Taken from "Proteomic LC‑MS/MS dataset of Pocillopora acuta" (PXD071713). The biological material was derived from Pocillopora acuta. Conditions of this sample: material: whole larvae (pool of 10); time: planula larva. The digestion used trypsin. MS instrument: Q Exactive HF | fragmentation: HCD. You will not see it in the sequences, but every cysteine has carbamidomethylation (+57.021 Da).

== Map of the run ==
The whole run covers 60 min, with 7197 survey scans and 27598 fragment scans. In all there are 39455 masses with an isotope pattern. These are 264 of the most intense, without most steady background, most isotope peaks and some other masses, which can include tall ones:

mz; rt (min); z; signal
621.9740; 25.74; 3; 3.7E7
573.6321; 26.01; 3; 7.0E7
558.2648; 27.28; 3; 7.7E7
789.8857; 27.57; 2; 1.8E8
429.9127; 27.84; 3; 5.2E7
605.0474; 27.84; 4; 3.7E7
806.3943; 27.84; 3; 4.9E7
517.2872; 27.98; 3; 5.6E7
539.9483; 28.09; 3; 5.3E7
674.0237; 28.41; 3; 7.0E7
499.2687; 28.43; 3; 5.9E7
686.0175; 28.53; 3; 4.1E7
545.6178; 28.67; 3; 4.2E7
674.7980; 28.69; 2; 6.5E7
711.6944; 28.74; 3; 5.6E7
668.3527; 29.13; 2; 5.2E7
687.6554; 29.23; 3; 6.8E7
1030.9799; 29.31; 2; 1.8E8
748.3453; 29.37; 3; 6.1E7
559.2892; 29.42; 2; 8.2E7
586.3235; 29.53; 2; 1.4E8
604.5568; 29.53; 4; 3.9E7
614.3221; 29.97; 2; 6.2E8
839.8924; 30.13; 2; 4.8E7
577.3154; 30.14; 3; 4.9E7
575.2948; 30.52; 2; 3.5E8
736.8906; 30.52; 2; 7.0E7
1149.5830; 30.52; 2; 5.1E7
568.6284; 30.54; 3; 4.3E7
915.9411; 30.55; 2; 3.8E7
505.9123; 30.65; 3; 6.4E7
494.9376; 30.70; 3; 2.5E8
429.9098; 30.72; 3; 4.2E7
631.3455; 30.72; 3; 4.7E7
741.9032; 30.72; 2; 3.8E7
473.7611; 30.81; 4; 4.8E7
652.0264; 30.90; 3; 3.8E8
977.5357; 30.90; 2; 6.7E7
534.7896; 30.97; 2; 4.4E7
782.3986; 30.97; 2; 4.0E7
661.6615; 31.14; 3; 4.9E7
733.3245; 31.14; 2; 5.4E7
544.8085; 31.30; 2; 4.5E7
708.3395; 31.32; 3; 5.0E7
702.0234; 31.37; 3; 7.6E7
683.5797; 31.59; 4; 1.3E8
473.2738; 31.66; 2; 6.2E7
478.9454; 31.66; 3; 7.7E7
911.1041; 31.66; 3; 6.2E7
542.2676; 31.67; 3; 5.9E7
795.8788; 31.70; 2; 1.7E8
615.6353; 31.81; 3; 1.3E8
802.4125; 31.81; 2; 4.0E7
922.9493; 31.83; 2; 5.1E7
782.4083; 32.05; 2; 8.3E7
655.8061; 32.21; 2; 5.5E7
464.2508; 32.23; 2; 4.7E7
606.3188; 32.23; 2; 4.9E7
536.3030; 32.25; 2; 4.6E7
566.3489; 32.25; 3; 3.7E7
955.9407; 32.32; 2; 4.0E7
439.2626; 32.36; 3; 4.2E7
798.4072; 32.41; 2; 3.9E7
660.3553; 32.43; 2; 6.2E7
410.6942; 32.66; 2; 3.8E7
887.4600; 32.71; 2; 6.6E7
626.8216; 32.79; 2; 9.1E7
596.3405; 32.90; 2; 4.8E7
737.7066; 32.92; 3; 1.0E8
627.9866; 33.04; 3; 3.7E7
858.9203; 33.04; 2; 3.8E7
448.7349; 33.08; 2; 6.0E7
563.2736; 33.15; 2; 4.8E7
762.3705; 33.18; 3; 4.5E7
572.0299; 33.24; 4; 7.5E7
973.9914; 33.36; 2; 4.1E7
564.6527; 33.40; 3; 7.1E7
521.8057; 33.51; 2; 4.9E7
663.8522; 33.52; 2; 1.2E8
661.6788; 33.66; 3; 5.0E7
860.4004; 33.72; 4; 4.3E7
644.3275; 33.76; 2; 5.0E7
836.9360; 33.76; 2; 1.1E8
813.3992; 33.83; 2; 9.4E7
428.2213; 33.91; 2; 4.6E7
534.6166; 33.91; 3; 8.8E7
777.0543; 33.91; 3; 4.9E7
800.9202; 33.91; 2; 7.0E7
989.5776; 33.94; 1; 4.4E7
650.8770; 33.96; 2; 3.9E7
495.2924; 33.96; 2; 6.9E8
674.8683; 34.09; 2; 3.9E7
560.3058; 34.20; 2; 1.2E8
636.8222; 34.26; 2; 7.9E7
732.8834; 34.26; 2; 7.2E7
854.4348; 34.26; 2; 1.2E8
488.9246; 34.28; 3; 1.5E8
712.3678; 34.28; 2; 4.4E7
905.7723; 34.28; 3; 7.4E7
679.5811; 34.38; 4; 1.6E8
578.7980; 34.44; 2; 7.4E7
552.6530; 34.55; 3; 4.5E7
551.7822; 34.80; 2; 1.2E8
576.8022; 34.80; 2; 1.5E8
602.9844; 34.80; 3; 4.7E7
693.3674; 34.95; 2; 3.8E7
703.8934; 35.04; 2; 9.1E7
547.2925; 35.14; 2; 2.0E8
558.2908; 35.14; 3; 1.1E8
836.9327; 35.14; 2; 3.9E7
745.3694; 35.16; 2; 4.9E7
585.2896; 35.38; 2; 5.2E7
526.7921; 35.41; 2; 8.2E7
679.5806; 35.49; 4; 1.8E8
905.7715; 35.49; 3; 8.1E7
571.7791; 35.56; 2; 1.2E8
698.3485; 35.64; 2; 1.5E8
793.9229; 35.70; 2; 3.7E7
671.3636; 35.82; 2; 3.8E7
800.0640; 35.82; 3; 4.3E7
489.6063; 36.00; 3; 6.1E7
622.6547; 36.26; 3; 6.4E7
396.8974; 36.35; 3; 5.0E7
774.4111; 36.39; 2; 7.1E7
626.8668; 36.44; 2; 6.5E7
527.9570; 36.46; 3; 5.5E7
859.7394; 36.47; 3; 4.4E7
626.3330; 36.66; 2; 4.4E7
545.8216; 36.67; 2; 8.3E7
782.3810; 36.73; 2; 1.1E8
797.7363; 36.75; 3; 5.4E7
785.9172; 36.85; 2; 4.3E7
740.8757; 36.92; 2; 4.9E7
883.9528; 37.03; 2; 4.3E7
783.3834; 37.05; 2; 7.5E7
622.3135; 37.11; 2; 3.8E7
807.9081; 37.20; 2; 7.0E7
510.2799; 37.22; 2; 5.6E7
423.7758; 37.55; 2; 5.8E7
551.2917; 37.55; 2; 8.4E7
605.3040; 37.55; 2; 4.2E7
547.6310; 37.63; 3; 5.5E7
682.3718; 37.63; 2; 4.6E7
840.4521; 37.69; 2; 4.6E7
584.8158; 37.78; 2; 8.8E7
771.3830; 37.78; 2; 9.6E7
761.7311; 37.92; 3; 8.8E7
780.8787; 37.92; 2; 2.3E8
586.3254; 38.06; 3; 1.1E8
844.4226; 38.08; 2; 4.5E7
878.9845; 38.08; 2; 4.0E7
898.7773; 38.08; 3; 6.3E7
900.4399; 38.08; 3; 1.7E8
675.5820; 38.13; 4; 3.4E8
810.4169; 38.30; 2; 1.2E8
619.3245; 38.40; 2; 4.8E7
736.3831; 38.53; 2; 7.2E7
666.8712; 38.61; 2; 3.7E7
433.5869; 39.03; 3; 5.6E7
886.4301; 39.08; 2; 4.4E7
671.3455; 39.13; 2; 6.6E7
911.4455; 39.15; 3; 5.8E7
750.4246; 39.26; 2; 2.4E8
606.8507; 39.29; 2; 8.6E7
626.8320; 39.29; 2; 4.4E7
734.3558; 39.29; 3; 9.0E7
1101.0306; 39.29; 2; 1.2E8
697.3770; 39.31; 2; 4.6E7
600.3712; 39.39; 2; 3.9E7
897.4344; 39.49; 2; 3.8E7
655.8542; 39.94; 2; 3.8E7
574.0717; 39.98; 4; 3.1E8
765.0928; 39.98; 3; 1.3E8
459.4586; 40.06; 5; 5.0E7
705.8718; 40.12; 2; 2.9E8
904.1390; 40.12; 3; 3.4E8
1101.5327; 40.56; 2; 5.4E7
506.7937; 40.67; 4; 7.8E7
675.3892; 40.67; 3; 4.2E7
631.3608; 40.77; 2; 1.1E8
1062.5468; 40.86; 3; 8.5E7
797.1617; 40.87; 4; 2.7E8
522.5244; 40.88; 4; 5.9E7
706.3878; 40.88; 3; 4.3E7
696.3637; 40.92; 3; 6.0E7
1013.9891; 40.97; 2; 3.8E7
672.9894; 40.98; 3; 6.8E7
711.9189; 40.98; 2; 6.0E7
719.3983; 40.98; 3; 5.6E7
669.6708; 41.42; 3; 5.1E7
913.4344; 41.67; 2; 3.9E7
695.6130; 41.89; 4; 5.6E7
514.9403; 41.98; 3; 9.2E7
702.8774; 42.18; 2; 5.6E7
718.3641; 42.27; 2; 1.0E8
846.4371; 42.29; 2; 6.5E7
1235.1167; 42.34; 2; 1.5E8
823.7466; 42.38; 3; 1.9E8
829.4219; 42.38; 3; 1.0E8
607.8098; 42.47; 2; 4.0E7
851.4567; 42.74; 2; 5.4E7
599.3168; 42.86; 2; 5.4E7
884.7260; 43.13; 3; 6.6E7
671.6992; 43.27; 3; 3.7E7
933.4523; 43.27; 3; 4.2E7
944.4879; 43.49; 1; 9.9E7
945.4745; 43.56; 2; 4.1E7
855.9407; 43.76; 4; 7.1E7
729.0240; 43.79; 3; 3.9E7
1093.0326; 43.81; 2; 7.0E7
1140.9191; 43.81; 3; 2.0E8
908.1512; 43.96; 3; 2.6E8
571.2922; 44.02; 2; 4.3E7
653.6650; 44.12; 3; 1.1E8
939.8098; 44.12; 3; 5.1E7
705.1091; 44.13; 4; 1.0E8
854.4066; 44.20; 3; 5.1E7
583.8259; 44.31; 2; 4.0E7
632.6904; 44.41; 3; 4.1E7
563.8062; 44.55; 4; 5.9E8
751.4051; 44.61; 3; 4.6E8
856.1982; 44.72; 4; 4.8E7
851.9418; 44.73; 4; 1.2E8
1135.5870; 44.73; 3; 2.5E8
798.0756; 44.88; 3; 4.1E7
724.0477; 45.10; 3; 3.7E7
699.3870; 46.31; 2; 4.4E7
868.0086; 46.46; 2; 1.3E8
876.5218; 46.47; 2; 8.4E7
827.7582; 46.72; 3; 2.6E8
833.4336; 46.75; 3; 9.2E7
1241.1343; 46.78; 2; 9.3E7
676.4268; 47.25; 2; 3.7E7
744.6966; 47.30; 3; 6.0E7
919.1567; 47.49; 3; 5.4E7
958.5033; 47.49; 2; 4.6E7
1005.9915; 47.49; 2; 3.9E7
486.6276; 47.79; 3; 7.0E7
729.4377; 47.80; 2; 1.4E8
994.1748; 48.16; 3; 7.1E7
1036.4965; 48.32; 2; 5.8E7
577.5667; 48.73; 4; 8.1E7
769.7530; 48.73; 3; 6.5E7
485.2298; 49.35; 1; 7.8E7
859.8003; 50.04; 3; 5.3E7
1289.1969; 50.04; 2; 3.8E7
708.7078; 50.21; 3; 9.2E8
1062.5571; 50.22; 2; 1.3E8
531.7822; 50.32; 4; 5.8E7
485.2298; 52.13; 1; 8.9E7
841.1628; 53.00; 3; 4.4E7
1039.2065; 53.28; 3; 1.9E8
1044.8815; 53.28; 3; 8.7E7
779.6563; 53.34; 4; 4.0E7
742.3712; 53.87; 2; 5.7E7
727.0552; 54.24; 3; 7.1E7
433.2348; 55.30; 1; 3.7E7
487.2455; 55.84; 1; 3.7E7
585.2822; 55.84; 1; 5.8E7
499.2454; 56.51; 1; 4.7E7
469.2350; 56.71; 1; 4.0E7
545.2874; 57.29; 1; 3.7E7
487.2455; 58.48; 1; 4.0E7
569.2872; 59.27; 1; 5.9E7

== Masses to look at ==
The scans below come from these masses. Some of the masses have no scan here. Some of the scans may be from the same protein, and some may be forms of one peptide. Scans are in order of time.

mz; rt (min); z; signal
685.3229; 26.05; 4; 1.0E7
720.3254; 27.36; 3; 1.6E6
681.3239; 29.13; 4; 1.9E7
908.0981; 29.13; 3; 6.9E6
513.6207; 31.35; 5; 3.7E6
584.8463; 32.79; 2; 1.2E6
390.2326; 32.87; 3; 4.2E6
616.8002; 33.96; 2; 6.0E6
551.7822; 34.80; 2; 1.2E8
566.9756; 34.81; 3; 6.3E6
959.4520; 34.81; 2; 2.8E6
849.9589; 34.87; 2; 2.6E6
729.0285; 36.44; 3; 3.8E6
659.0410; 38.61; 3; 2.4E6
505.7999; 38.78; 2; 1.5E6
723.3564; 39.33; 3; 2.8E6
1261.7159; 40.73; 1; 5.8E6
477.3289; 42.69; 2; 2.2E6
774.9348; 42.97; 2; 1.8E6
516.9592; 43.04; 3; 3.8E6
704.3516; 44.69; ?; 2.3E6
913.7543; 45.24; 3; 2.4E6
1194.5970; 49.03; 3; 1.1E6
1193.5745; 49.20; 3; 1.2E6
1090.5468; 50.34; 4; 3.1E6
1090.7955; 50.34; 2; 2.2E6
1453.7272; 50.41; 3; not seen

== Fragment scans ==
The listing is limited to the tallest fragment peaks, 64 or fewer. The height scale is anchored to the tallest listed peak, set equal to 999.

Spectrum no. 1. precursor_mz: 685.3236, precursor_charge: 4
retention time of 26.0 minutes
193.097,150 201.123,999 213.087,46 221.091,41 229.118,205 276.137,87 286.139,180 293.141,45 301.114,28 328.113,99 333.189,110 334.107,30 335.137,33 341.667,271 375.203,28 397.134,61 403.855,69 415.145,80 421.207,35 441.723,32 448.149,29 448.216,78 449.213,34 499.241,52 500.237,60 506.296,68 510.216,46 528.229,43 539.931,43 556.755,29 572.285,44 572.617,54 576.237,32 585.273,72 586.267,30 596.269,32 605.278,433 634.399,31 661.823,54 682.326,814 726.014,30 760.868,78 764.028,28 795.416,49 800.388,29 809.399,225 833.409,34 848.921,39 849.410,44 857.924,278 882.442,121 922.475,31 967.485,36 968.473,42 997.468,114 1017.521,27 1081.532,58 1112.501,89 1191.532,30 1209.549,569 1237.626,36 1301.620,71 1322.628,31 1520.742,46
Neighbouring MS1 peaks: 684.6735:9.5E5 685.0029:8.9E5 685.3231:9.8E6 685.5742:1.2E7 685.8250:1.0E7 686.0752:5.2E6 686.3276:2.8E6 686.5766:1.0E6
Peptide matches:
#1 DIGYNGEM[+15.9949]KPPPTLPDDSLPHDASR (99%)
Peak annotations: {"int(GY-CO)": 193.097, "a2": 201.123, "int(PD)": 213.087, "int(GY)": 221.091, "b2": 229.118, "int(M[+15.9949]K)": 276.137, "b3": 286.139, "y5 2+": 293.141, "int(NGE)": 301.114, "int(PDD)": 328.113, "y3": 333.189, "int(GEM[+15.9949])": 334.107, "int(GYN)": 335.137, "y6 2+": 341.667, "y11 3+": 403.855, "int(PDDS)": 415.145, "y8 2+": 441.723, "int(NGEM[+15.9949])": 448.149, "y4": 448.216, "y9 2+": 499.241, "int(PPPTL)": 506.296, "int(PDDSL)": 528.229, "y15 3+": 539.931, "y10 2+": 556.755, "y16 3+": 572.285, "y16 3+ M+1": 572.617, "y5": 585.273, "y11-H2O 2+": 596.269, "y11 2+": 605.278, "y12 2+": 661.823, "y6": 682.326, "y20 3+": 726.014, "y14 2+": 760.868, "y21 3+": 764.028, "y7": 795.416, "y15-H2O 2+": 800.388, "y15 2+": 809.399, "y16-H2O 2+": 848.921, "y16-NH3 2+": 849.410, "y16 2+": 857.924, "y8": 882.442, "y9": 997.468, "y10": 1112.501, "y11-H2O": 1191.532, "y11": 1209.549, "y12": 1322.628, "y14": 1520.742}

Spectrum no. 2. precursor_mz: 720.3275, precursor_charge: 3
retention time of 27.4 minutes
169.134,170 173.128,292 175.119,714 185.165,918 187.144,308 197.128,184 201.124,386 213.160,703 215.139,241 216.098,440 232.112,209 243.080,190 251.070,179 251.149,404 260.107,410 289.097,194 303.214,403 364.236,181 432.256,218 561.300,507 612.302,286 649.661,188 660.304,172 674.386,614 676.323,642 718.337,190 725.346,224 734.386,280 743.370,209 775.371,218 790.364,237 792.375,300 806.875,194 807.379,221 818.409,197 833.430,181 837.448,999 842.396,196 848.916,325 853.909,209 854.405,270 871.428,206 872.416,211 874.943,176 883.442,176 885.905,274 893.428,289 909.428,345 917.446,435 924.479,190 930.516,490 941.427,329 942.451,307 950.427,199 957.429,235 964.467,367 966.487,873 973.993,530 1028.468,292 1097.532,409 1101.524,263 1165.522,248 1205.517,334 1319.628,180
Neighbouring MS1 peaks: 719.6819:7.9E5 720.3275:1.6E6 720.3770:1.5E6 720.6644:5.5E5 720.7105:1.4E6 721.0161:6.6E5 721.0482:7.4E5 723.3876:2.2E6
Peptide matches:
#1 VCQSAYGNLHASM[+15.9949]LCAGFR via the M+1 peak (95%)
Peak annotations: {"y1": 175.119, "a2": 232.112, "b2": 260.107, "y13 2+": 725.346, "y14 2+": 806.875, "y14 2+ M+1": 807.379, "y15 2+": 842.396, "y16-CH4SO 2+": 853.909, "y16-CH4SO 2+ M+1": 854.405, "y16 2+": 885.905, "y8-CH4SO": 893.428, "y17-NH3 2+": 941.427, "y8": 957.429, "y9-CH4SO": 964.467, "y9": 1028.468, "y10-CH4SO": 1101.524, "y10": 1165.522}

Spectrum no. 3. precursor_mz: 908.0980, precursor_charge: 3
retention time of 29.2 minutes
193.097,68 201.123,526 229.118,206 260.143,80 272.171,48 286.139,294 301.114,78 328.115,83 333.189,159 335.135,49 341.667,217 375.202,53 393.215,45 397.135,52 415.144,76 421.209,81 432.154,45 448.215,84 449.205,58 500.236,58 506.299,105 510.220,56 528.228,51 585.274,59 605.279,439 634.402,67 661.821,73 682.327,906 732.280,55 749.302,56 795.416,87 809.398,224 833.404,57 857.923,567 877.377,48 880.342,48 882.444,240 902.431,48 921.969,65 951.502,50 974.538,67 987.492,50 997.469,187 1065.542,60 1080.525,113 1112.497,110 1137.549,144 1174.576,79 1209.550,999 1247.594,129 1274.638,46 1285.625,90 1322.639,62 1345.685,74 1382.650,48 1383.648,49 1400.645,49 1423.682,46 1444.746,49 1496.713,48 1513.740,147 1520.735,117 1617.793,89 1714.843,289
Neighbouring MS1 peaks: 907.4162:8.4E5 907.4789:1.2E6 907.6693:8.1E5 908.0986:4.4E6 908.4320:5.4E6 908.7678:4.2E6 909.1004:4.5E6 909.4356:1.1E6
Against scan 1, this peptide measures about 15.99 Da lighter. The peaks in common include scan 1's y10, y11, y11 2+, y12, y12 2+, y14, y15 2+ and y16 2+.
Peptide matches:
#1 DIGYNGEMKPPPTLPDDSLPHDASR (99%)
Peak annotations: {"a2": 201.123, "b2": 229.118, "int(MK)": 260.143, "b3": 286.139, "int(NGE)": 301.114, "int(PDD)": 328.115, "y3": 333.189, "int(GYN)": 335.135, "y6 2+": 341.667, "int(PPPT)": 393.215, "int(PDDS)": 415.144, "a4": 421.209, "int(NGEM)": 432.154, "y4": 448.215, "b4": 449.205, "int(PPPTL)": 506.299, "int(PDDSL)": 528.228, "y5": 585.274, "y11 2+": 605.279, "y12 2+": 661.821, "y6": 682.327, "b7-NH3": 732.280, "y7": 795.416, "y15 2+": 809.398, "y16 2+": 857.923, "y8": 882.444, "y17 2+": 921.969, "y18 2+": 987.492, "y9": 997.469, "y20 2+": 1080.525, "y10": 1112.497, "y21 2+": 1137.549, "y11": 1209.550, "y23 2+": 1247.594, "y12": 1322.639, "b13-H2O": 1382.650, "b13-H2O M+1": 1383.648, "b13": 1400.645, "y13": 1423.682, "b14-NH3": 1496.713, "b14": 1513.740, "y14": 1520.735, "y15": 1617.793, "y16": 1714.843}

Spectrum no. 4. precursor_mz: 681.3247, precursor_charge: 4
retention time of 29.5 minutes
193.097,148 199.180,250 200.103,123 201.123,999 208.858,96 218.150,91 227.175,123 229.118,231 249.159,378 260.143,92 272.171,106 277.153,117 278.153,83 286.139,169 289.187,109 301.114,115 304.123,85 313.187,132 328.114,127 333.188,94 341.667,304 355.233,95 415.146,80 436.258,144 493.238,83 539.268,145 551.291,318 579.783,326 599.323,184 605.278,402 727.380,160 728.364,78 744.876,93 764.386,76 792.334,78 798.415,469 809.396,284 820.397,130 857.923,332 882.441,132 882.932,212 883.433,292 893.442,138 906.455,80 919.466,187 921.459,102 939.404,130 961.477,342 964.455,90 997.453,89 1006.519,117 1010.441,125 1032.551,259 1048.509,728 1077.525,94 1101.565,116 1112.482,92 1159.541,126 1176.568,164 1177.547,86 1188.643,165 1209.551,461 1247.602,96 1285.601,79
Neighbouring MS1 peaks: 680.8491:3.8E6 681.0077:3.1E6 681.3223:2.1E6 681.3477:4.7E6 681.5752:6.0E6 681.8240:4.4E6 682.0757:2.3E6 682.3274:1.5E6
Same neutral mass as scan 3, at another charge and at about the same time. The peaks in common include that scan's b3, y3, y6 2+, y8, y11, y11 2+, y15 2+ and y16 2+.
Peptide matches:
#1 DIGYNGEMKPPPTLPDDSLPHDASR (90%)
Peak annotations: {"a2": 201.123, "b2": 229.118, "b3": 286.139, "int(NGE)": 301.114, "int(PDD)": 328.114, "y3": 333.188, "y6 2+": 341.667, "int(PDDS)": 415.146, "y11 2+": 605.278, "y15 2+": 809.396, "y16 2+": 857.923, "y8": 882.441, "y11": 1209.551}

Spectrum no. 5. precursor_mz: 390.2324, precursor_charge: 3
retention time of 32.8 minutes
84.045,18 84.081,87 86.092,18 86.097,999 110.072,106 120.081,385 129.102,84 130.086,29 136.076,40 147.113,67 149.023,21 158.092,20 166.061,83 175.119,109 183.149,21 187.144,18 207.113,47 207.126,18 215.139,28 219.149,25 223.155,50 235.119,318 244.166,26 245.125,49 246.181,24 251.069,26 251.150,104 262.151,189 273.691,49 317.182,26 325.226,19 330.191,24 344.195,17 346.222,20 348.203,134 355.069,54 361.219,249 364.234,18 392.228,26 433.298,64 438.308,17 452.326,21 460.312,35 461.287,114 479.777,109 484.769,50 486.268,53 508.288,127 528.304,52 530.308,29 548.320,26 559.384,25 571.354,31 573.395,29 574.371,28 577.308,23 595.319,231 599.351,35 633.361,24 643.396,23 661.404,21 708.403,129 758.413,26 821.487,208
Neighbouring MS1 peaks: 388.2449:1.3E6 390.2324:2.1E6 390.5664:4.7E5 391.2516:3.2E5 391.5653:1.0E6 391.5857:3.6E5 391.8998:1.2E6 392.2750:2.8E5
Peptide matches:
#1 IPHLISFVSR (99%)
Peak annotations: {"Imm-L/I": 86.097, "Imm-H": 110.072, "Imm-F": 120.081, "y1-NH3": 158.092, "y1": 175.119, "a2": 183.149, "int(PH-CO)": 207.126, "int(HL-CO)": 223.155, "int(PH)": 235.119, "y2-NH3": 245.125, "int(HL)": 251.150, "y2": 262.151, "b3-H2O": 330.191, "y3-NH3": 344.195, "b3": 348.203, "y3": 361.219, "int(HLI)": 364.234, "b4": 461.287, "y8 2+": 479.777, "y4": 508.288, "y9 2+": 528.304, "int(PHLIS)": 548.320, "b5": 574.371, "y5-H2O": 577.308, "y5": 595.319, "b6-H2O": 643.396, "b6": 661.404, "y6": 708.403, "y7": 821.487}

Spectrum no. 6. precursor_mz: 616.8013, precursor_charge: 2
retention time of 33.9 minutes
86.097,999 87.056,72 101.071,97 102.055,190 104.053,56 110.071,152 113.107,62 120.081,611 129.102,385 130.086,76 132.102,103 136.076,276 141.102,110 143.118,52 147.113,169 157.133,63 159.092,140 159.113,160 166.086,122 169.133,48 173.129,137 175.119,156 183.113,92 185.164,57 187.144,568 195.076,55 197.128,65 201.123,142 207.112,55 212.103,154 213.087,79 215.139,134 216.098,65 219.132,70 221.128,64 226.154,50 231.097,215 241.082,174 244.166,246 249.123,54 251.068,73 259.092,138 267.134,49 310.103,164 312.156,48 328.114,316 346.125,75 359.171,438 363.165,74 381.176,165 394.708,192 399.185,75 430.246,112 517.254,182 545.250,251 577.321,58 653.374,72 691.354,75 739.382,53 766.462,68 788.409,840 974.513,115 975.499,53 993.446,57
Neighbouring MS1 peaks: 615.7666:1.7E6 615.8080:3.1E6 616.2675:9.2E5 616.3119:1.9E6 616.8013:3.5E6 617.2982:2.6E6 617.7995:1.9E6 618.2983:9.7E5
Peptide matches:
#1 EESVPNFWPK (99%)
Peak annotations: {"Imm-N": 87.056, "a1": 102.055, "Imm-F": 120.081, "y1-H2O": 129.102, "y1-NH3": 130.086, "y1": 147.113, "Imm-W": 159.092, "y2-H2O": 226.154, "a2": 231.097, "b2-H2O": 241.082, "y2": 244.166, "b2": 259.092, "b3-H2O": 328.114, "b3": 346.125, "int(PNF)": 359.171, "y6 2+": 394.708, "y3": 430.246, "int(PNFW)": 545.250, "y4": 577.321, "y5": 691.354, "y6": 788.409, "y8": 974.513}

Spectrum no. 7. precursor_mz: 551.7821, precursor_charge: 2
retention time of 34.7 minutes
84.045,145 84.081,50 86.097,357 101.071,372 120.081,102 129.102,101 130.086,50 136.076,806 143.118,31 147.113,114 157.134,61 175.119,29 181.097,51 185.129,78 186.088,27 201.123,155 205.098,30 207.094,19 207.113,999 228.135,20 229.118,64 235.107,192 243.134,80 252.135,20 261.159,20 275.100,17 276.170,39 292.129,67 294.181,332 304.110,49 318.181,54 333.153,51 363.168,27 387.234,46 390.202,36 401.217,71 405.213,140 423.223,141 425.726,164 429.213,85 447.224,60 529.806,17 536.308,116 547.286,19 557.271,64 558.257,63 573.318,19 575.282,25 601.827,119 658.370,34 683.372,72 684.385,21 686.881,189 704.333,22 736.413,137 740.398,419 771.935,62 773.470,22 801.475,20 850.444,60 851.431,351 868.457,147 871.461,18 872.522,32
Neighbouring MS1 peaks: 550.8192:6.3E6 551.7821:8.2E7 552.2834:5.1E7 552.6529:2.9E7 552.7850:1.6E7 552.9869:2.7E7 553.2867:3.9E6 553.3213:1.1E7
Peptide matches: not identified

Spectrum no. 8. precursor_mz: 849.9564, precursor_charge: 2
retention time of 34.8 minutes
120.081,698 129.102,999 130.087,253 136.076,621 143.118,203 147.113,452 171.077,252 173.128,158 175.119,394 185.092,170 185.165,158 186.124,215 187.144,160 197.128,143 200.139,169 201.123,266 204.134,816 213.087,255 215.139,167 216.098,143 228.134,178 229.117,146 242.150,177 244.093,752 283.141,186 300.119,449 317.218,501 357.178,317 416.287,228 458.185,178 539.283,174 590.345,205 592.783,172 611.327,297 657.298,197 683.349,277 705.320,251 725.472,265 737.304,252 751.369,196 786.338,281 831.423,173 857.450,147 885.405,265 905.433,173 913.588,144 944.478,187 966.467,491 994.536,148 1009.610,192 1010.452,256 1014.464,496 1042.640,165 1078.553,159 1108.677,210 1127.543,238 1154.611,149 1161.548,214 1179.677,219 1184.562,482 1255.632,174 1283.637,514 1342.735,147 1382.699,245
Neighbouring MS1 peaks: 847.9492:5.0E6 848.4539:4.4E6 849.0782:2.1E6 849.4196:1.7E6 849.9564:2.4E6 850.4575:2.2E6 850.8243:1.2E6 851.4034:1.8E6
Peptide matches:
#1 DQIYHEVELGVVIGK (99%)
Peak annotations: {"y1-H2O": 129.102, "y1-NH3": 130.087, "Imm-Y": 136.076, "y1": 147.113, "y2-H2O": 186.124, "int(EV-CO)": 201.123, "y2": 204.134, "a2": 216.098, "int(EV)": 229.117, "int(QI)": 242.150, "b2": 244.093, "y3": 317.218, "b3": 357.178, "y4": 416.287, "y11 2+": 590.345, "b10 2+": 592.783, "b5": 657.298, "b6": 786.338, "b7": 885.405, "b8": 1014.464, "b9": 1127.543, "y11": 1179.677, "b10": 1184.562, "a11": 1255.632, "b11": 1283.637, "y12": 1342.735, "b12": 1382.699}

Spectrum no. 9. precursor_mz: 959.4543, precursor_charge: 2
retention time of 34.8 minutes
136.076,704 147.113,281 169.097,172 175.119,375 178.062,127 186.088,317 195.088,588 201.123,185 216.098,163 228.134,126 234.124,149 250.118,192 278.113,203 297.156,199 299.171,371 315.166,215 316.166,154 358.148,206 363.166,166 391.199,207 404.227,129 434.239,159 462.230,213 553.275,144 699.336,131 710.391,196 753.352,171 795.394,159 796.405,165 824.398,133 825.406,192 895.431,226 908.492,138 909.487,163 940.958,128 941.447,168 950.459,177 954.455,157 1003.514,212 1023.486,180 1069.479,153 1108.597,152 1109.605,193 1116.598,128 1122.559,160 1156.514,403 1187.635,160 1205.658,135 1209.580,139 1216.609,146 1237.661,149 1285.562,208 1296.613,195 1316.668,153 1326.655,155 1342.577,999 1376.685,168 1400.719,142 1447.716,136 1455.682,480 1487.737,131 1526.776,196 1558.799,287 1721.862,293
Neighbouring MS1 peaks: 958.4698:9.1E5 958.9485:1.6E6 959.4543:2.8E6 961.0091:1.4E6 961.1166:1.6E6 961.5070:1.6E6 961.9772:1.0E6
Peptide matches:
#1 VTNFLGESDEDTFSVTR via the M+1 peak (99%)
Peak annotations: {"y1": 175.119, "b2": 201.123, "b3-H2O": 297.156, "b3": 315.166, "int(TNF)": 363.166, "a4": 434.239, "b4": 462.230, "y6": 710.391, "y7": 825.406, "y8": 954.455, "y9": 1069.479, "y10": 1156.514, "y11": 1285.562, "y12": 1342.577, "y13": 1455.682}

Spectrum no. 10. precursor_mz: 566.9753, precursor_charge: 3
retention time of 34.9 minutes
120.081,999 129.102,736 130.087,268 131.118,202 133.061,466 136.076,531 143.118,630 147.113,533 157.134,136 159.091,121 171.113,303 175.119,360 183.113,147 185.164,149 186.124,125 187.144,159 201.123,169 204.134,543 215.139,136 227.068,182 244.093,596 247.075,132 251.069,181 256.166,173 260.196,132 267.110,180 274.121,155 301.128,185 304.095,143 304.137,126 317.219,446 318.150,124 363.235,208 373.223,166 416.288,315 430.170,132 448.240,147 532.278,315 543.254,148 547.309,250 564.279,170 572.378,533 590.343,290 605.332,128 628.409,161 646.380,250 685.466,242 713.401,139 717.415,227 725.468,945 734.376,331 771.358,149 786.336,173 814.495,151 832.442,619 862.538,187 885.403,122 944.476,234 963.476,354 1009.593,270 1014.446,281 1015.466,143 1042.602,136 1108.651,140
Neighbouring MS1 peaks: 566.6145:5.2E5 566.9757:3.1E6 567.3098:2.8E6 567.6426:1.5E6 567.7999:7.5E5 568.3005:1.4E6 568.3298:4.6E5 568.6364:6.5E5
Same neutral mass as scan 8, at another charge and at about the same time. Shared peaks include scan 8's b6, b7, b8, y1, y2, y3, y4 and y11 2+.
Peptide matches:
#1 DQIYHEVELGVVIGK (99%)
Peak annotations: {"y1-H2O": 129.102, "y1-NH3": 130.087, "Imm-Y": 136.076, "y1": 147.113, "y2-H2O": 186.124, "y2": 204.134, "b2-NH3": 227.068, "b2": 244.093, "int(GVV)": 256.166, "y3": 317.219, "y4": 416.288, "int(YHE)": 430.170, "int(IYHE)": 543.254, "b9 2+": 564.279, "y6": 572.378, "y11 2+": 590.343, "y7": 685.466, "b6": 786.336, "y8": 814.495, "b7": 885.403, "b8": 1014.446, "y10": 1042.602}

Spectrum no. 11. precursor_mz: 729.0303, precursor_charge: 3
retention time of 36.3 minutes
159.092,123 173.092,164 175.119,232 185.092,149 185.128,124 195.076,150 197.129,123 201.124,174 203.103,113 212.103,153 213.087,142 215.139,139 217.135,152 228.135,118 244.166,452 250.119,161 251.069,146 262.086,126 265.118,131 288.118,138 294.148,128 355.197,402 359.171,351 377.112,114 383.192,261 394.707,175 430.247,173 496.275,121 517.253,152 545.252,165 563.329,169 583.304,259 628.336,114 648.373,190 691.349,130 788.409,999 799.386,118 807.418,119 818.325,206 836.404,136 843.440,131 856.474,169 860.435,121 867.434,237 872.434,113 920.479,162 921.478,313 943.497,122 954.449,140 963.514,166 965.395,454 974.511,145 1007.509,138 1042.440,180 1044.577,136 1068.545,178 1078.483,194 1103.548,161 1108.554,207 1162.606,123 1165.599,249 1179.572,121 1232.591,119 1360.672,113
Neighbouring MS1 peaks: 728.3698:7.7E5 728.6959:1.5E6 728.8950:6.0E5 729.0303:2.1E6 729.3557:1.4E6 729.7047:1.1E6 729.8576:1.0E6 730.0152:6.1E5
Peptide matches:
#1 ETGILYM[+15.9949]KEESVPNFWPK via the M+1 peak (99%)
Peak annotations: {"Imm-W": 159.092, "a2": 203.103, "b2-H2O": 213.087, "y2": 244.166, "b3": 288.118, "int(PNF)": 359.171, "b4-H2O": 383.192, "y6 2+": 394.707, "y3": 430.247, "b5-H2O": 496.275, "int(PNFW)": 545.252, "y5": 691.349, "y6": 788.409, "y8": 974.511, "y9": 1103.548, "y10": 1232.591, "y11": 1360.672}

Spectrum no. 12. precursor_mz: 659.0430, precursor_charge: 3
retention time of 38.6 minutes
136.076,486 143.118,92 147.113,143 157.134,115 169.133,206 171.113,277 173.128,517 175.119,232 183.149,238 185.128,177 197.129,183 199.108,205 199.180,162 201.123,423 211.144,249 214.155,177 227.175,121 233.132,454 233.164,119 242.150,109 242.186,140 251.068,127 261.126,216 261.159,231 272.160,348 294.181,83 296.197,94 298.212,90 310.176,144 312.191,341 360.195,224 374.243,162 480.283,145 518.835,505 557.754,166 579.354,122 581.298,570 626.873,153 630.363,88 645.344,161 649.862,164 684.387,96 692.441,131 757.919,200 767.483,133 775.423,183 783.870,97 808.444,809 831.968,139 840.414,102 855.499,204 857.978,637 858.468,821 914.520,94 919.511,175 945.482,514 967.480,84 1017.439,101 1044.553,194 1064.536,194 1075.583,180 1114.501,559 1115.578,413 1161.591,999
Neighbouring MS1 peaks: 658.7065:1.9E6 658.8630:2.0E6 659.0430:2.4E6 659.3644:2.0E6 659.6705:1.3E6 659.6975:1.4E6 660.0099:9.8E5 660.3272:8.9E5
Peptide matches:
#1 TPLIFLKPPSSYLQQGGK via the M+1 peak (99%)
Peak annotations: {"Imm-Y": 136.076, "y1": 147.113, "a2": 171.113, "b2": 199.108, "y3": 261.159, "b3-H2O": 294.181, "b3": 312.191, "int(LIF)": 374.243, "y11 2+": 581.298, "y6": 630.363, "y12 2+": 645.344, "y14 2+": 775.423, "y15 2+": 831.968, "y9": 967.480, "y10": 1064.536, "y11": 1161.591}

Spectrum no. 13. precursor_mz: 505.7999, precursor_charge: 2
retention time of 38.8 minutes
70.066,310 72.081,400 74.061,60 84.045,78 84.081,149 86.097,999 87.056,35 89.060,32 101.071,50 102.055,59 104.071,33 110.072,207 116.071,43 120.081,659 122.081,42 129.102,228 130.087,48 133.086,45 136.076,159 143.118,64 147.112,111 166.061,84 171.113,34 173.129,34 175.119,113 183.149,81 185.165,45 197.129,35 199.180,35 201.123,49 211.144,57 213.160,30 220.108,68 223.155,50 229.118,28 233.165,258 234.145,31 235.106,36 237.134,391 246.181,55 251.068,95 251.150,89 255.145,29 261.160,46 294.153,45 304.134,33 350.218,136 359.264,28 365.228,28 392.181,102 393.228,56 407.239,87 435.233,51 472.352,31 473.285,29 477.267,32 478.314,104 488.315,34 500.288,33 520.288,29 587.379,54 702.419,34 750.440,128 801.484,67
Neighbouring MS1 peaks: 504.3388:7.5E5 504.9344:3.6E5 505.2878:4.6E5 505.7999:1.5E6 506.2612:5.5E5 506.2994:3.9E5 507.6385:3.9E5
Peptide matches:
#1 FLYDIIVK (99%)
Peak annotations: {"Imm-V": 72.081, "Imm-K-NH3": 84.081, "Imm-L/I": 86.097, "Imm-F": 120.081, "y1-H2O": 129.102, "y1-NH3": 130.087, "Imm-Y": 136.076, "y1": 147.112, "int(IV-CO)": 185.165, "int(DI-CO)": 201.123, "int(IV)": 213.160, "int(DI)": 229.118, "a2": 233.165, "y2": 246.181, "b2": 261.160, "y3": 359.264, "int(LYD)": 392.181, "y4": 472.352, "y5": 587.379, "y6": 750.440}

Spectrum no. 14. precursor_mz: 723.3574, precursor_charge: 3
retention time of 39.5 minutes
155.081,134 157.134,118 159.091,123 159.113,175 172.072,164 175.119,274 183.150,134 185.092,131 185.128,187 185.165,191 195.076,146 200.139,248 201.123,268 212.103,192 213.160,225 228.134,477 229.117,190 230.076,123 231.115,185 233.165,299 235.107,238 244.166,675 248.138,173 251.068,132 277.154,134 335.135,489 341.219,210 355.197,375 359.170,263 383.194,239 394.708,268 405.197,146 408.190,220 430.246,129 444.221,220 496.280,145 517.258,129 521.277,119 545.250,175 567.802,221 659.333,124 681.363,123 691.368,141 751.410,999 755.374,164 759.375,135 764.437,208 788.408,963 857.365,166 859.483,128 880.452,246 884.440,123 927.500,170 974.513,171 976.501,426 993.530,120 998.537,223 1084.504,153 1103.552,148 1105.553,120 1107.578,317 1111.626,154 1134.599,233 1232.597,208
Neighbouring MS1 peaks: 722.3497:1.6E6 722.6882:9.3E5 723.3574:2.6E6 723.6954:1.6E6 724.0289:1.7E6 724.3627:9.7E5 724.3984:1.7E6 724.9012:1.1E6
Relative to scan 6, this peptide measures about 935.46 Da heavier. The peaks in common include that scan's y2, y3, y6, y6 2+ and y8.
Peptide matches:
#1 ETGILYMKEESVPNFWPK (90%)
Peak annotations: {"Imm-W": 159.091, "y2": 244.166, "int(PNF)": 359.170, "b4-H2O": 383.194, "y6 2+": 394.708, "y3": 430.246, "b5-H2O": 496.280, "int(ILYM)": 521.277, "int(PNFW)": 545.250, "b6-H2O": 659.333, "y6": 788.408, "y14 2+": 884.440, "y8": 974.513, "y9": 1103.552, "y10": 1232.597}

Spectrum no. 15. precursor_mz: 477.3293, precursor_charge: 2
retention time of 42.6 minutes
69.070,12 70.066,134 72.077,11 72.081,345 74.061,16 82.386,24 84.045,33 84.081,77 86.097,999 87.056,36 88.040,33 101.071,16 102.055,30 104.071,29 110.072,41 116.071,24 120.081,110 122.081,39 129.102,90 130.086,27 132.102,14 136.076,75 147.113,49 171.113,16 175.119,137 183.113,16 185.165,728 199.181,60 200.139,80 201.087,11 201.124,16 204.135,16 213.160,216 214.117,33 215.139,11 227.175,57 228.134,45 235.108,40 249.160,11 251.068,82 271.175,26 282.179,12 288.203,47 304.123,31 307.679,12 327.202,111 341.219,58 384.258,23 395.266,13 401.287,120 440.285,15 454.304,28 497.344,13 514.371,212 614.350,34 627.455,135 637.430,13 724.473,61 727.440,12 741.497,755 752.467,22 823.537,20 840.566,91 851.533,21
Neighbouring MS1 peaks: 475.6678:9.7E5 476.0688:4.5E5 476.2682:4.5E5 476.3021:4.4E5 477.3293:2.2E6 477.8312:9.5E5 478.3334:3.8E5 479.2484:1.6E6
Peptide matches:
#1 LVNLLLLR (99%)
Peak annotations: {"Imm-V": 72.081, "Imm-L/I": 86.097, "Imm-N": 87.056, "y1": 175.119, "a2": 185.165, "int(LL-CO)": 199.181, "int(NL-CO)": 200.139, "b2": 213.160, "int(VN)": 214.117, "int(LL)": 227.175, "int(NL)": 228.134, "y2-NH3": 271.175, "y2": 288.203, "b3": 327.202, "int(NLL)": 341.219, "y3-NH3": 384.258, "y3": 401.287, "b4": 440.285, "int(NLLL)": 454.304, "y4-NH3": 497.344, "y4": 514.371, "y5": 627.455, "y6-NH3": 724.473, "y6": 741.497, "y7-NH3": 823.537, "y7": 840.566}

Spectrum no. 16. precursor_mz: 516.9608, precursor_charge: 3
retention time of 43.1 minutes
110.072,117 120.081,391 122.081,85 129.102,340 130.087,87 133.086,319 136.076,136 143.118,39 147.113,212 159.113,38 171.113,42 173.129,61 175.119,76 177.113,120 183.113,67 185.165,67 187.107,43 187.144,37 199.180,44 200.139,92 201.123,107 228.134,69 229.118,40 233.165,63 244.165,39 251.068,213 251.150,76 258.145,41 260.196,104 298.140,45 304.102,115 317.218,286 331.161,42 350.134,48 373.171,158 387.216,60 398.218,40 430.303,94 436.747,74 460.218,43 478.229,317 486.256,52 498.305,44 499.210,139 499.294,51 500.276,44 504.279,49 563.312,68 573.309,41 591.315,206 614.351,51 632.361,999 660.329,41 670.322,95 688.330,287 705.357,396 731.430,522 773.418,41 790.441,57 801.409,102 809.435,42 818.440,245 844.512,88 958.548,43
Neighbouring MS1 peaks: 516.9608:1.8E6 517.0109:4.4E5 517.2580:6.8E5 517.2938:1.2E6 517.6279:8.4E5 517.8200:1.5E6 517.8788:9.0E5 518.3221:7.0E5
Peptide matches:
#1 KSDFLNLVDSIGLK (99%)
Peak annotations: {"Imm-F": 120.081, "y1-H2O": 129.102, "y1-NH3": 130.087, "int(IG-CO)": 143.118, "y1": 147.113, "y3 2+": 159.113, "int(IG)": 171.113, "int(SI-CO)": 173.129, "int(SI-H2O)": 183.113, "int(LN-CO)": 200.139, "int(SI)": 201.123, "int(LN)": 228.134, "int(SIG)": 258.145, "y2": 260.196, "y3": 317.218, "b3": 331.161, "int(SDF)": 350.134, "int(DSIG)": 373.171, "y4": 430.303, "b4-H2O": 460.218, "b4": 478.229, "b5-H2O": 573.309, "b5": 591.315, "y6-H2O": 614.351, "y6": 632.361, "b6-NH3": 688.330, "b6": 705.357, "y7": 731.430, "a7": 790.441, "b7-NH3": 801.409, "b7": 818.440, "y8": 844.512, "y9": 958.548}

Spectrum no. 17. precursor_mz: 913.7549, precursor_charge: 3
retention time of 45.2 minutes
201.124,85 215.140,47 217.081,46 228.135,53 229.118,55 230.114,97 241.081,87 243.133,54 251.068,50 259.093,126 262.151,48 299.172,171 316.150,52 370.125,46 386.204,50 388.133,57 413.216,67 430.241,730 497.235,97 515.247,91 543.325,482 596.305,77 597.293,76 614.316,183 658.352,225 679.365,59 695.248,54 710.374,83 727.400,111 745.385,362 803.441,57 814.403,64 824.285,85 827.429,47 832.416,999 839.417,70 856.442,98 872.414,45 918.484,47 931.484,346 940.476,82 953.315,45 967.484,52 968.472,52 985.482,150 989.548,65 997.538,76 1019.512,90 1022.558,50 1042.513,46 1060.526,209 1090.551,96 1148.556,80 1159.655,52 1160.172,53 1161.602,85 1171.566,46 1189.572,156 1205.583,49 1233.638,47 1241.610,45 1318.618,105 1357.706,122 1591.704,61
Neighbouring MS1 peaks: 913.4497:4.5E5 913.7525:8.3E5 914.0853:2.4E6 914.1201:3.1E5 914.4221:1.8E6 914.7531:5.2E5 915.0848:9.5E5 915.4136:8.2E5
Peptide matches:
#1 NALSEVLEEYGSEEEEVSSDLPASR (99%)
Peak annotations: {"int(LS)": 201.124, "int(LE-CO)": 215.140, "int(SE)": 217.081, "int(EV)": 229.118, "int(EE-H2O)": 241.081, "int(LE)": 243.133, "int(EE)": 259.093, "y2": 262.151, "b3": 299.172, "int(SEV)": 316.150, "int(EEE-H2O)": 370.125, "b4": 386.204, "int(EEE)": 388.133, "y4-NH3": 413.216, "y4": 430.241, "b5-H2O": 497.235, "b5": 515.247, "y5": 543.325, "b6-H2O": 596.305, "b6-NH3": 597.293, "b6": 614.316, "y6": 658.352, "b7-NH3": 710.374, "b7": 727.400, "y7": 745.385, "y8-H2O": 814.403, "y8": 832.416, "b8-NH3": 839.417, "b8": 856.442, "y9": 931.484, "b9": 985.482, "y10-H2O": 1042.513, "y10": 1060.526, "b10": 1148.556, "y11-H2O": 1171.566, "y11": 1189.572, "y12": 1318.618, "y15": 1591.704}

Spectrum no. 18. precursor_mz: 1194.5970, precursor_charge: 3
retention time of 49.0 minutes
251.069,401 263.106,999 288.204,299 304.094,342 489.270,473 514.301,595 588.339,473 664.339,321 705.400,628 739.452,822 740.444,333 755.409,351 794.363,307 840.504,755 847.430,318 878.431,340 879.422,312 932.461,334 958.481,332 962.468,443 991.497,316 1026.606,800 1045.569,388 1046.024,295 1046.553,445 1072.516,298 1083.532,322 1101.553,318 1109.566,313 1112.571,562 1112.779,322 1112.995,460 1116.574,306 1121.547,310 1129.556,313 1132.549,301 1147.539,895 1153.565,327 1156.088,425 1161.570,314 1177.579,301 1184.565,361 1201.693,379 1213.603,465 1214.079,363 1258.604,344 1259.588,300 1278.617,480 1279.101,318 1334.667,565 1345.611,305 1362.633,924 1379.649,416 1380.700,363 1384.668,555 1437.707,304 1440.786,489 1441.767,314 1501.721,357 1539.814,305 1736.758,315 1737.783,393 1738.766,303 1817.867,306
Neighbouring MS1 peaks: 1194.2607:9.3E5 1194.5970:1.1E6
Peptide matches:
#1 VSLDYSFVLEDGYGYESDVSDLVSVTPKPELR via the M+3 peak (90%)
Peak annotations: {"y2": 288.204, "y4": 514.301, "y6": 739.452, "b7-H2O": 794.363, "y7": 840.504, "y9": 1026.606, "y19 2+": 1046.024, "b10": 1153.565, "y21 2+": 1156.088, "y22 2+": 1213.603, "y24 2+": 1334.667}

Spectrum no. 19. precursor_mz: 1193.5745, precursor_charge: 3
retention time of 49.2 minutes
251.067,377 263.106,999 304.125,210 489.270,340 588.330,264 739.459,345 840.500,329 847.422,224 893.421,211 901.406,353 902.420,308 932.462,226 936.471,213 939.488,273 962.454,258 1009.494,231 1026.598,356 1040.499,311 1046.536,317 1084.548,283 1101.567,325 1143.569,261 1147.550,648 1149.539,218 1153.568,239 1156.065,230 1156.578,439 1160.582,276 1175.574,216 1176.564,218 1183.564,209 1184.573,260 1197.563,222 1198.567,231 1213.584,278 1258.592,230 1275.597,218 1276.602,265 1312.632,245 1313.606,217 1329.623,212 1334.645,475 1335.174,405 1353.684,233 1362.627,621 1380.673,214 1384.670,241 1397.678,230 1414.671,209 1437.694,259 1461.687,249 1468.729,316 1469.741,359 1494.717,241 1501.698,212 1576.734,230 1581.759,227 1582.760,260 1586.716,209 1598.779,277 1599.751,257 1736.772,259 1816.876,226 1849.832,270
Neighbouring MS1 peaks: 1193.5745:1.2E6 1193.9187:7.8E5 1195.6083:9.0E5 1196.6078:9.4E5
Peptide matches:
#1 VSLDYSFVLEDGYGYESDVSDLVSVTPKPELR (60%)
#2 anything else (40%)
Peak annotations: {"y6": 739.459, "y7": 840.500, "y9": 1026.598, "y21-NH3 2+": 1147.550, "b10": 1153.568, "y21 2+": 1156.065, "y22 2+": 1213.584, "y24 2+": 1334.645, "b29 2+": 1581.759, "y28 2+": 1582.760}

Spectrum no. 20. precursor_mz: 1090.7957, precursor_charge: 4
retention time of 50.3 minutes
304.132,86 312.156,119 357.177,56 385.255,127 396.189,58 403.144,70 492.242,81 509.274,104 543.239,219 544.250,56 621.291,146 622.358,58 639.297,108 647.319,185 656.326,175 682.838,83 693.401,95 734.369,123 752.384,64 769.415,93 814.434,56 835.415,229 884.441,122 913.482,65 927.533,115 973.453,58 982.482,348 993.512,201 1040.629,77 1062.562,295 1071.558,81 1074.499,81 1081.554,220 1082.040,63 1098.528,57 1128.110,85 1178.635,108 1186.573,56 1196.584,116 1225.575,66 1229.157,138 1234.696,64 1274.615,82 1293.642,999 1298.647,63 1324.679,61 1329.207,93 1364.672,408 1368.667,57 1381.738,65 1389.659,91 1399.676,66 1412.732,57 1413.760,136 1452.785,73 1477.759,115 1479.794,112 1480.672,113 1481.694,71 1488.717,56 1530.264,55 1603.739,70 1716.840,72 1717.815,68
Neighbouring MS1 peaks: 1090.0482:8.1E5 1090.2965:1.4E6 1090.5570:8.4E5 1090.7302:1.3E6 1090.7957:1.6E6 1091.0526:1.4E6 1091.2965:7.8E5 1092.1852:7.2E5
Peptide matches:
#1 AVENEILDVDSLTGDEAETTLRPPSNLIAPDVFTLEESTR via the M+3 peak (99%)
Peak annotations: {"int(PDV)": 312.156, "int(NEI)": 357.177, "b4-H2O": 396.189, "int(TGDE)": 403.144, "y4": 492.242, "int(PPSNL)": 509.274, "b5": 543.239, "y5": 621.291, "int(PPSNLI)": 622.358, "b6-NH3": 639.297, "y11 2+": 647.319, "b6": 656.326, "y12 2+": 682.838, "y6": 734.369, "b7-NH3": 752.384, "b7": 769.415, "y7": 835.415, "b8": 884.441, "y8": 982.482, "y18 2+": 993.512, "y19-H2O 2+": 1062.562, "y19 2+": 1071.558, "y9": 1081.554, "b10": 1098.528, "y20 2+": 1128.110, "y21 2+": 1178.635, "b22 2+": 1186.573, "y10": 1196.584, "y22 2+": 1229.157, "b24-H2O 2+": 1274.615, "y11": 1293.642, "b12": 1298.647, "y24 2+": 1329.207, "y12": 1364.672, "b13": 1399.676, "y13": 1477.759, "b28-NH3 2+": 1488.717, "y28 2+": 1530.264}

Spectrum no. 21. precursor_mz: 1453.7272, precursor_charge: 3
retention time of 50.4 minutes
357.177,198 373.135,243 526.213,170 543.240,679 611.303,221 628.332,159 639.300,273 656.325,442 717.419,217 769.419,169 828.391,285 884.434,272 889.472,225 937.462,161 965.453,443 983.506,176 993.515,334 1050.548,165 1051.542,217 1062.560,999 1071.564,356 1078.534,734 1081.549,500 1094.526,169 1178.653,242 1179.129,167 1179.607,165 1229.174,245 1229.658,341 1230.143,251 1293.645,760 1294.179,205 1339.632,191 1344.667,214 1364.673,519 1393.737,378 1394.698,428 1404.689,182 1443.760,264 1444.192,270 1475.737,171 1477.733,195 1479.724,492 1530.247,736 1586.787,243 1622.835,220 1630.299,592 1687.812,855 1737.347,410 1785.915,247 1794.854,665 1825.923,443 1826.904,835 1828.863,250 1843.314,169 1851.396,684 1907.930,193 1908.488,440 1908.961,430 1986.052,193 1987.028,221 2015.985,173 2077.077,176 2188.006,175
Peptide matches:
#1 AVENEILDVDSLTGDEAETTLRPPSNLIAPDVFTLEESTR via the M+2 peak (90%)
Peak annotations: {"int(NEI)": 357.177, "int(ENE)": 373.135, "b5-NH3": 526.213, "b5": 543.240, "a6": 628.332, "b6-NH3": 639.300, "b6": 656.325, "b7": 769.419, "b8": 884.434, "y8-NH3": 965.453, "b9": 983.506, "y18 2+": 993.515, "y19-H2O 2+": 1062.560, "y19 2+": 1071.564, "y9": 1081.549, "y22 2+": 1229.174, "y11": 1293.645, "y12": 1364.673, "y25 2+": 1393.737, "y13": 1477.733, "y27 2+": 1479.724, "y28 2+": 1530.247, "y29 2+": 1586.787, "y30 2+": 1630.299, "y31 2+": 1687.812, "y32 2+": 1737.347, "y33 2+": 1794.854, "y34 2+": 1851.396, "y35 2+": 1907.930, "y18": 1986.052}

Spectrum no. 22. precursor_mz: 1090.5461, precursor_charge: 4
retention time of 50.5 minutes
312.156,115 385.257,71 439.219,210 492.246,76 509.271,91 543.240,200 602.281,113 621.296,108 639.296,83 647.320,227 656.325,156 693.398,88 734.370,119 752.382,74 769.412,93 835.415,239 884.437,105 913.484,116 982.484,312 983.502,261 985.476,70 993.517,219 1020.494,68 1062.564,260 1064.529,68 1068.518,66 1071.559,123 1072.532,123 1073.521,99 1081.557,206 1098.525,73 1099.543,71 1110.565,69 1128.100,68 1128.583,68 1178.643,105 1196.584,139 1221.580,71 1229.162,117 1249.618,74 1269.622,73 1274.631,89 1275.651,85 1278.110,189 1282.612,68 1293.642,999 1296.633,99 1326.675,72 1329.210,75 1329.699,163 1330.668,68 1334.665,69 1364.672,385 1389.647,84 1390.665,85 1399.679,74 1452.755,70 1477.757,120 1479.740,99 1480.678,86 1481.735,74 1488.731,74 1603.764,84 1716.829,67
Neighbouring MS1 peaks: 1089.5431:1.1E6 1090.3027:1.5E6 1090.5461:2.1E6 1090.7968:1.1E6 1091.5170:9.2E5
Peptide matches:
#1 AVENEILDVDSLTGDEAETTLRPPSNLIAPDVFTLEESTR via the M+2 peak (99%)
Peak annotations: {"int(PDV)": 312.156, "y4": 492.246, "int(PPSNL)": 509.271, "b5": 543.240, "b6-NH3": 639.296, "y11 2+": 647.320, "b6": 656.325, "y6": 734.370, "b7-NH3": 752.382, "b7": 769.412, "y7": 835.415, "b8": 884.437, "y8": 982.484, "b9": 983.502, "y18 2+": 993.517, "y28 3+": 1020.494, "y19-H2O 2+": 1062.564, "y9-NH3": 1064.529, "y19 2+": 1071.559, "y9": 1081.557, "b10": 1098.525, "y20 2+": 1128.100, "y21 2+": 1178.643, "y10": 1196.584, "y22 2+": 1229.162, "b24-H2O 2+": 1274.631, "y11": 1293.642, "y24 2+": 1329.210, "y12": 1364.672, "b13": 1399.679, "y13": 1477.757, "y27 2+": 1479.740, "b28-NH3 2+": 1488.731}

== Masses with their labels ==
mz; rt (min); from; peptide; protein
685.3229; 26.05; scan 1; DIGYNGEM[+15.9949]KPPPTLPDDSLPHDASR; Aminotransferase class V domain-containing protein (A0AAU9Y284)
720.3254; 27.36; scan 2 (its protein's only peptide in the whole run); VCQSAYGNLHASM[+15.9949]LCAGFR via the M+1 peak; Peptidase S1 domain-containing protein (A0A3M6V370) (rests on one peptide)
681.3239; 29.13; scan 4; DIGYNGEMKPPPTLPDDSLPHDASR; Aminotransferase class V domain-containing protein (A0AAU9Y284)
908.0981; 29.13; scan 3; DIGYNGEMKPPPTLPDDSLPHDASR; Aminotransferase class V domain-containing protein (A0AAU9Y284)
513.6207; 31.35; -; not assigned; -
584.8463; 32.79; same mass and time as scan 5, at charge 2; IPHLISFVSR; Oxaloacetate tautomerase FAHD1, mitochondrial (A0A3M6TRQ0)
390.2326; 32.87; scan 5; IPHLISFVSR; Oxaloacetate tautomerase FAHD1, mitochondrial (A0A3M6TRQ0)
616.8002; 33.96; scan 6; EESVPNFWPK; Aminotransferase class V domain-containing protein (A0AAU9Y284)
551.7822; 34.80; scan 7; not assigned; -
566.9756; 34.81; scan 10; DQIYHEVELGVVIGK; Oxaloacetate tautomerase FAHD1, mitochondrial (A0A3M6TRQ0)
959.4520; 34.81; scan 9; VTNFLGESDEDTFSVTR via the M+1 peak; Uncharacterized protein (A0A3M6UHC8)
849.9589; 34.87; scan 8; DQIYHEVELGVVIGK; Oxaloacetate tautomerase FAHD1, mitochondrial (A0A3M6TRQ0)
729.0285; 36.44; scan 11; ETGILYM[+15.9949]KEESVPNFWPK via the M+1 peak; Aminotransferase class V domain-containing protein (A0AAU9Y284)
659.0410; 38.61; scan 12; TPLIFLKPPSSYLQQGGK via the M+1 peak; Oxaloacetate tautomerase FAHD1, mitochondrial (A0A3M6TRQ0)
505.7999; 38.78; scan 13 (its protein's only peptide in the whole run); FLYDIIVK; poly(ADP-ribose) glycohydrolase (A0A3M6UF48) (rests on one peptide)
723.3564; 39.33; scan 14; ETGILYMKEESVPNFWPK; Aminotransferase class V domain-containing protein (A0AAU9Y284)
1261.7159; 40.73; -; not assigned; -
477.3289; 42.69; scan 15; LVNLLLLR; Uncharacterized protein (A0A3M6UHC8)
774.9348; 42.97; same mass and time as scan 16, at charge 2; KSDFLNLVDSIGLK; Uncharacterized protein (A0A3M6UHC8)
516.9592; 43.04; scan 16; KSDFLNLVDSIGLK; Uncharacterized protein (A0A3M6UHC8)
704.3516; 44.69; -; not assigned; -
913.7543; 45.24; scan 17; NALSEVLEEYGSEEEEVSSDLPASR; Transcriptional activator protein Pur-alpha (A0A3M6TA19)
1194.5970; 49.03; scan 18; VSLDYSFVLEDGYGYESDVSDLVSVTPKPELR via the M+3 peak; Uncharacterized protein (A0A3M6UHC8)
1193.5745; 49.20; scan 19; VSLDYSFVLEDGYGYESDVSDLVSVTPKPELR (uncertain); Uncharacterized protein (A0A3M6UHC8), if the peptide is right
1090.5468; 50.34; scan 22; AVENEILDVDSLTGDEAETTLRPPSNLIAPDVFTLEESTR via the M+2 peak; Uncharacterized protein (A0A3M6UHC8)
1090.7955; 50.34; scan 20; AVENEILDVDSLTGDEAETTLRPPSNLIAPDVFTLEESTR via the M+3 peak; Uncharacterized protein (A0A3M6UHC8)
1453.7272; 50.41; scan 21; AVENEILDVDSLTGDEAETTLRPPSNLIAPDVFTLEESTR via the M+2 peak; Uncharacterized protein (A0A3M6UHC8)

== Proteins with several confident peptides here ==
- Scans 1, 3, 4, 6, 11 and 14: 3 peptides of Aminotransferase class V domain-containing protein (PMEA_00034524, A0AAU9Y284, Pocillopora meandrina). These scans cover residues 280-322 of its 477 residues.
- Scans 5, 8, 10 and 12: 3 peptides of Oxaloacetate tautomerase FAHD1, mitochondrial (pdam_00015020, A0A3M6TRQ0, Pocillopora damicornis). These scans cover residues 64-78, 170-179 and 248-265 of its 428 residues.
- Scans 9, 15, 16, 18, 20, 21 and 22: 5 peptides of Uncharacterized protein (pdam_00014229, A0A3M6UHC8, Pocillopora damicornis). These scans cover residues 1075-1082, 1631-1647, 1910-1941 and 2193-2246 of its 2617 residues. Scan 19 may belong here too.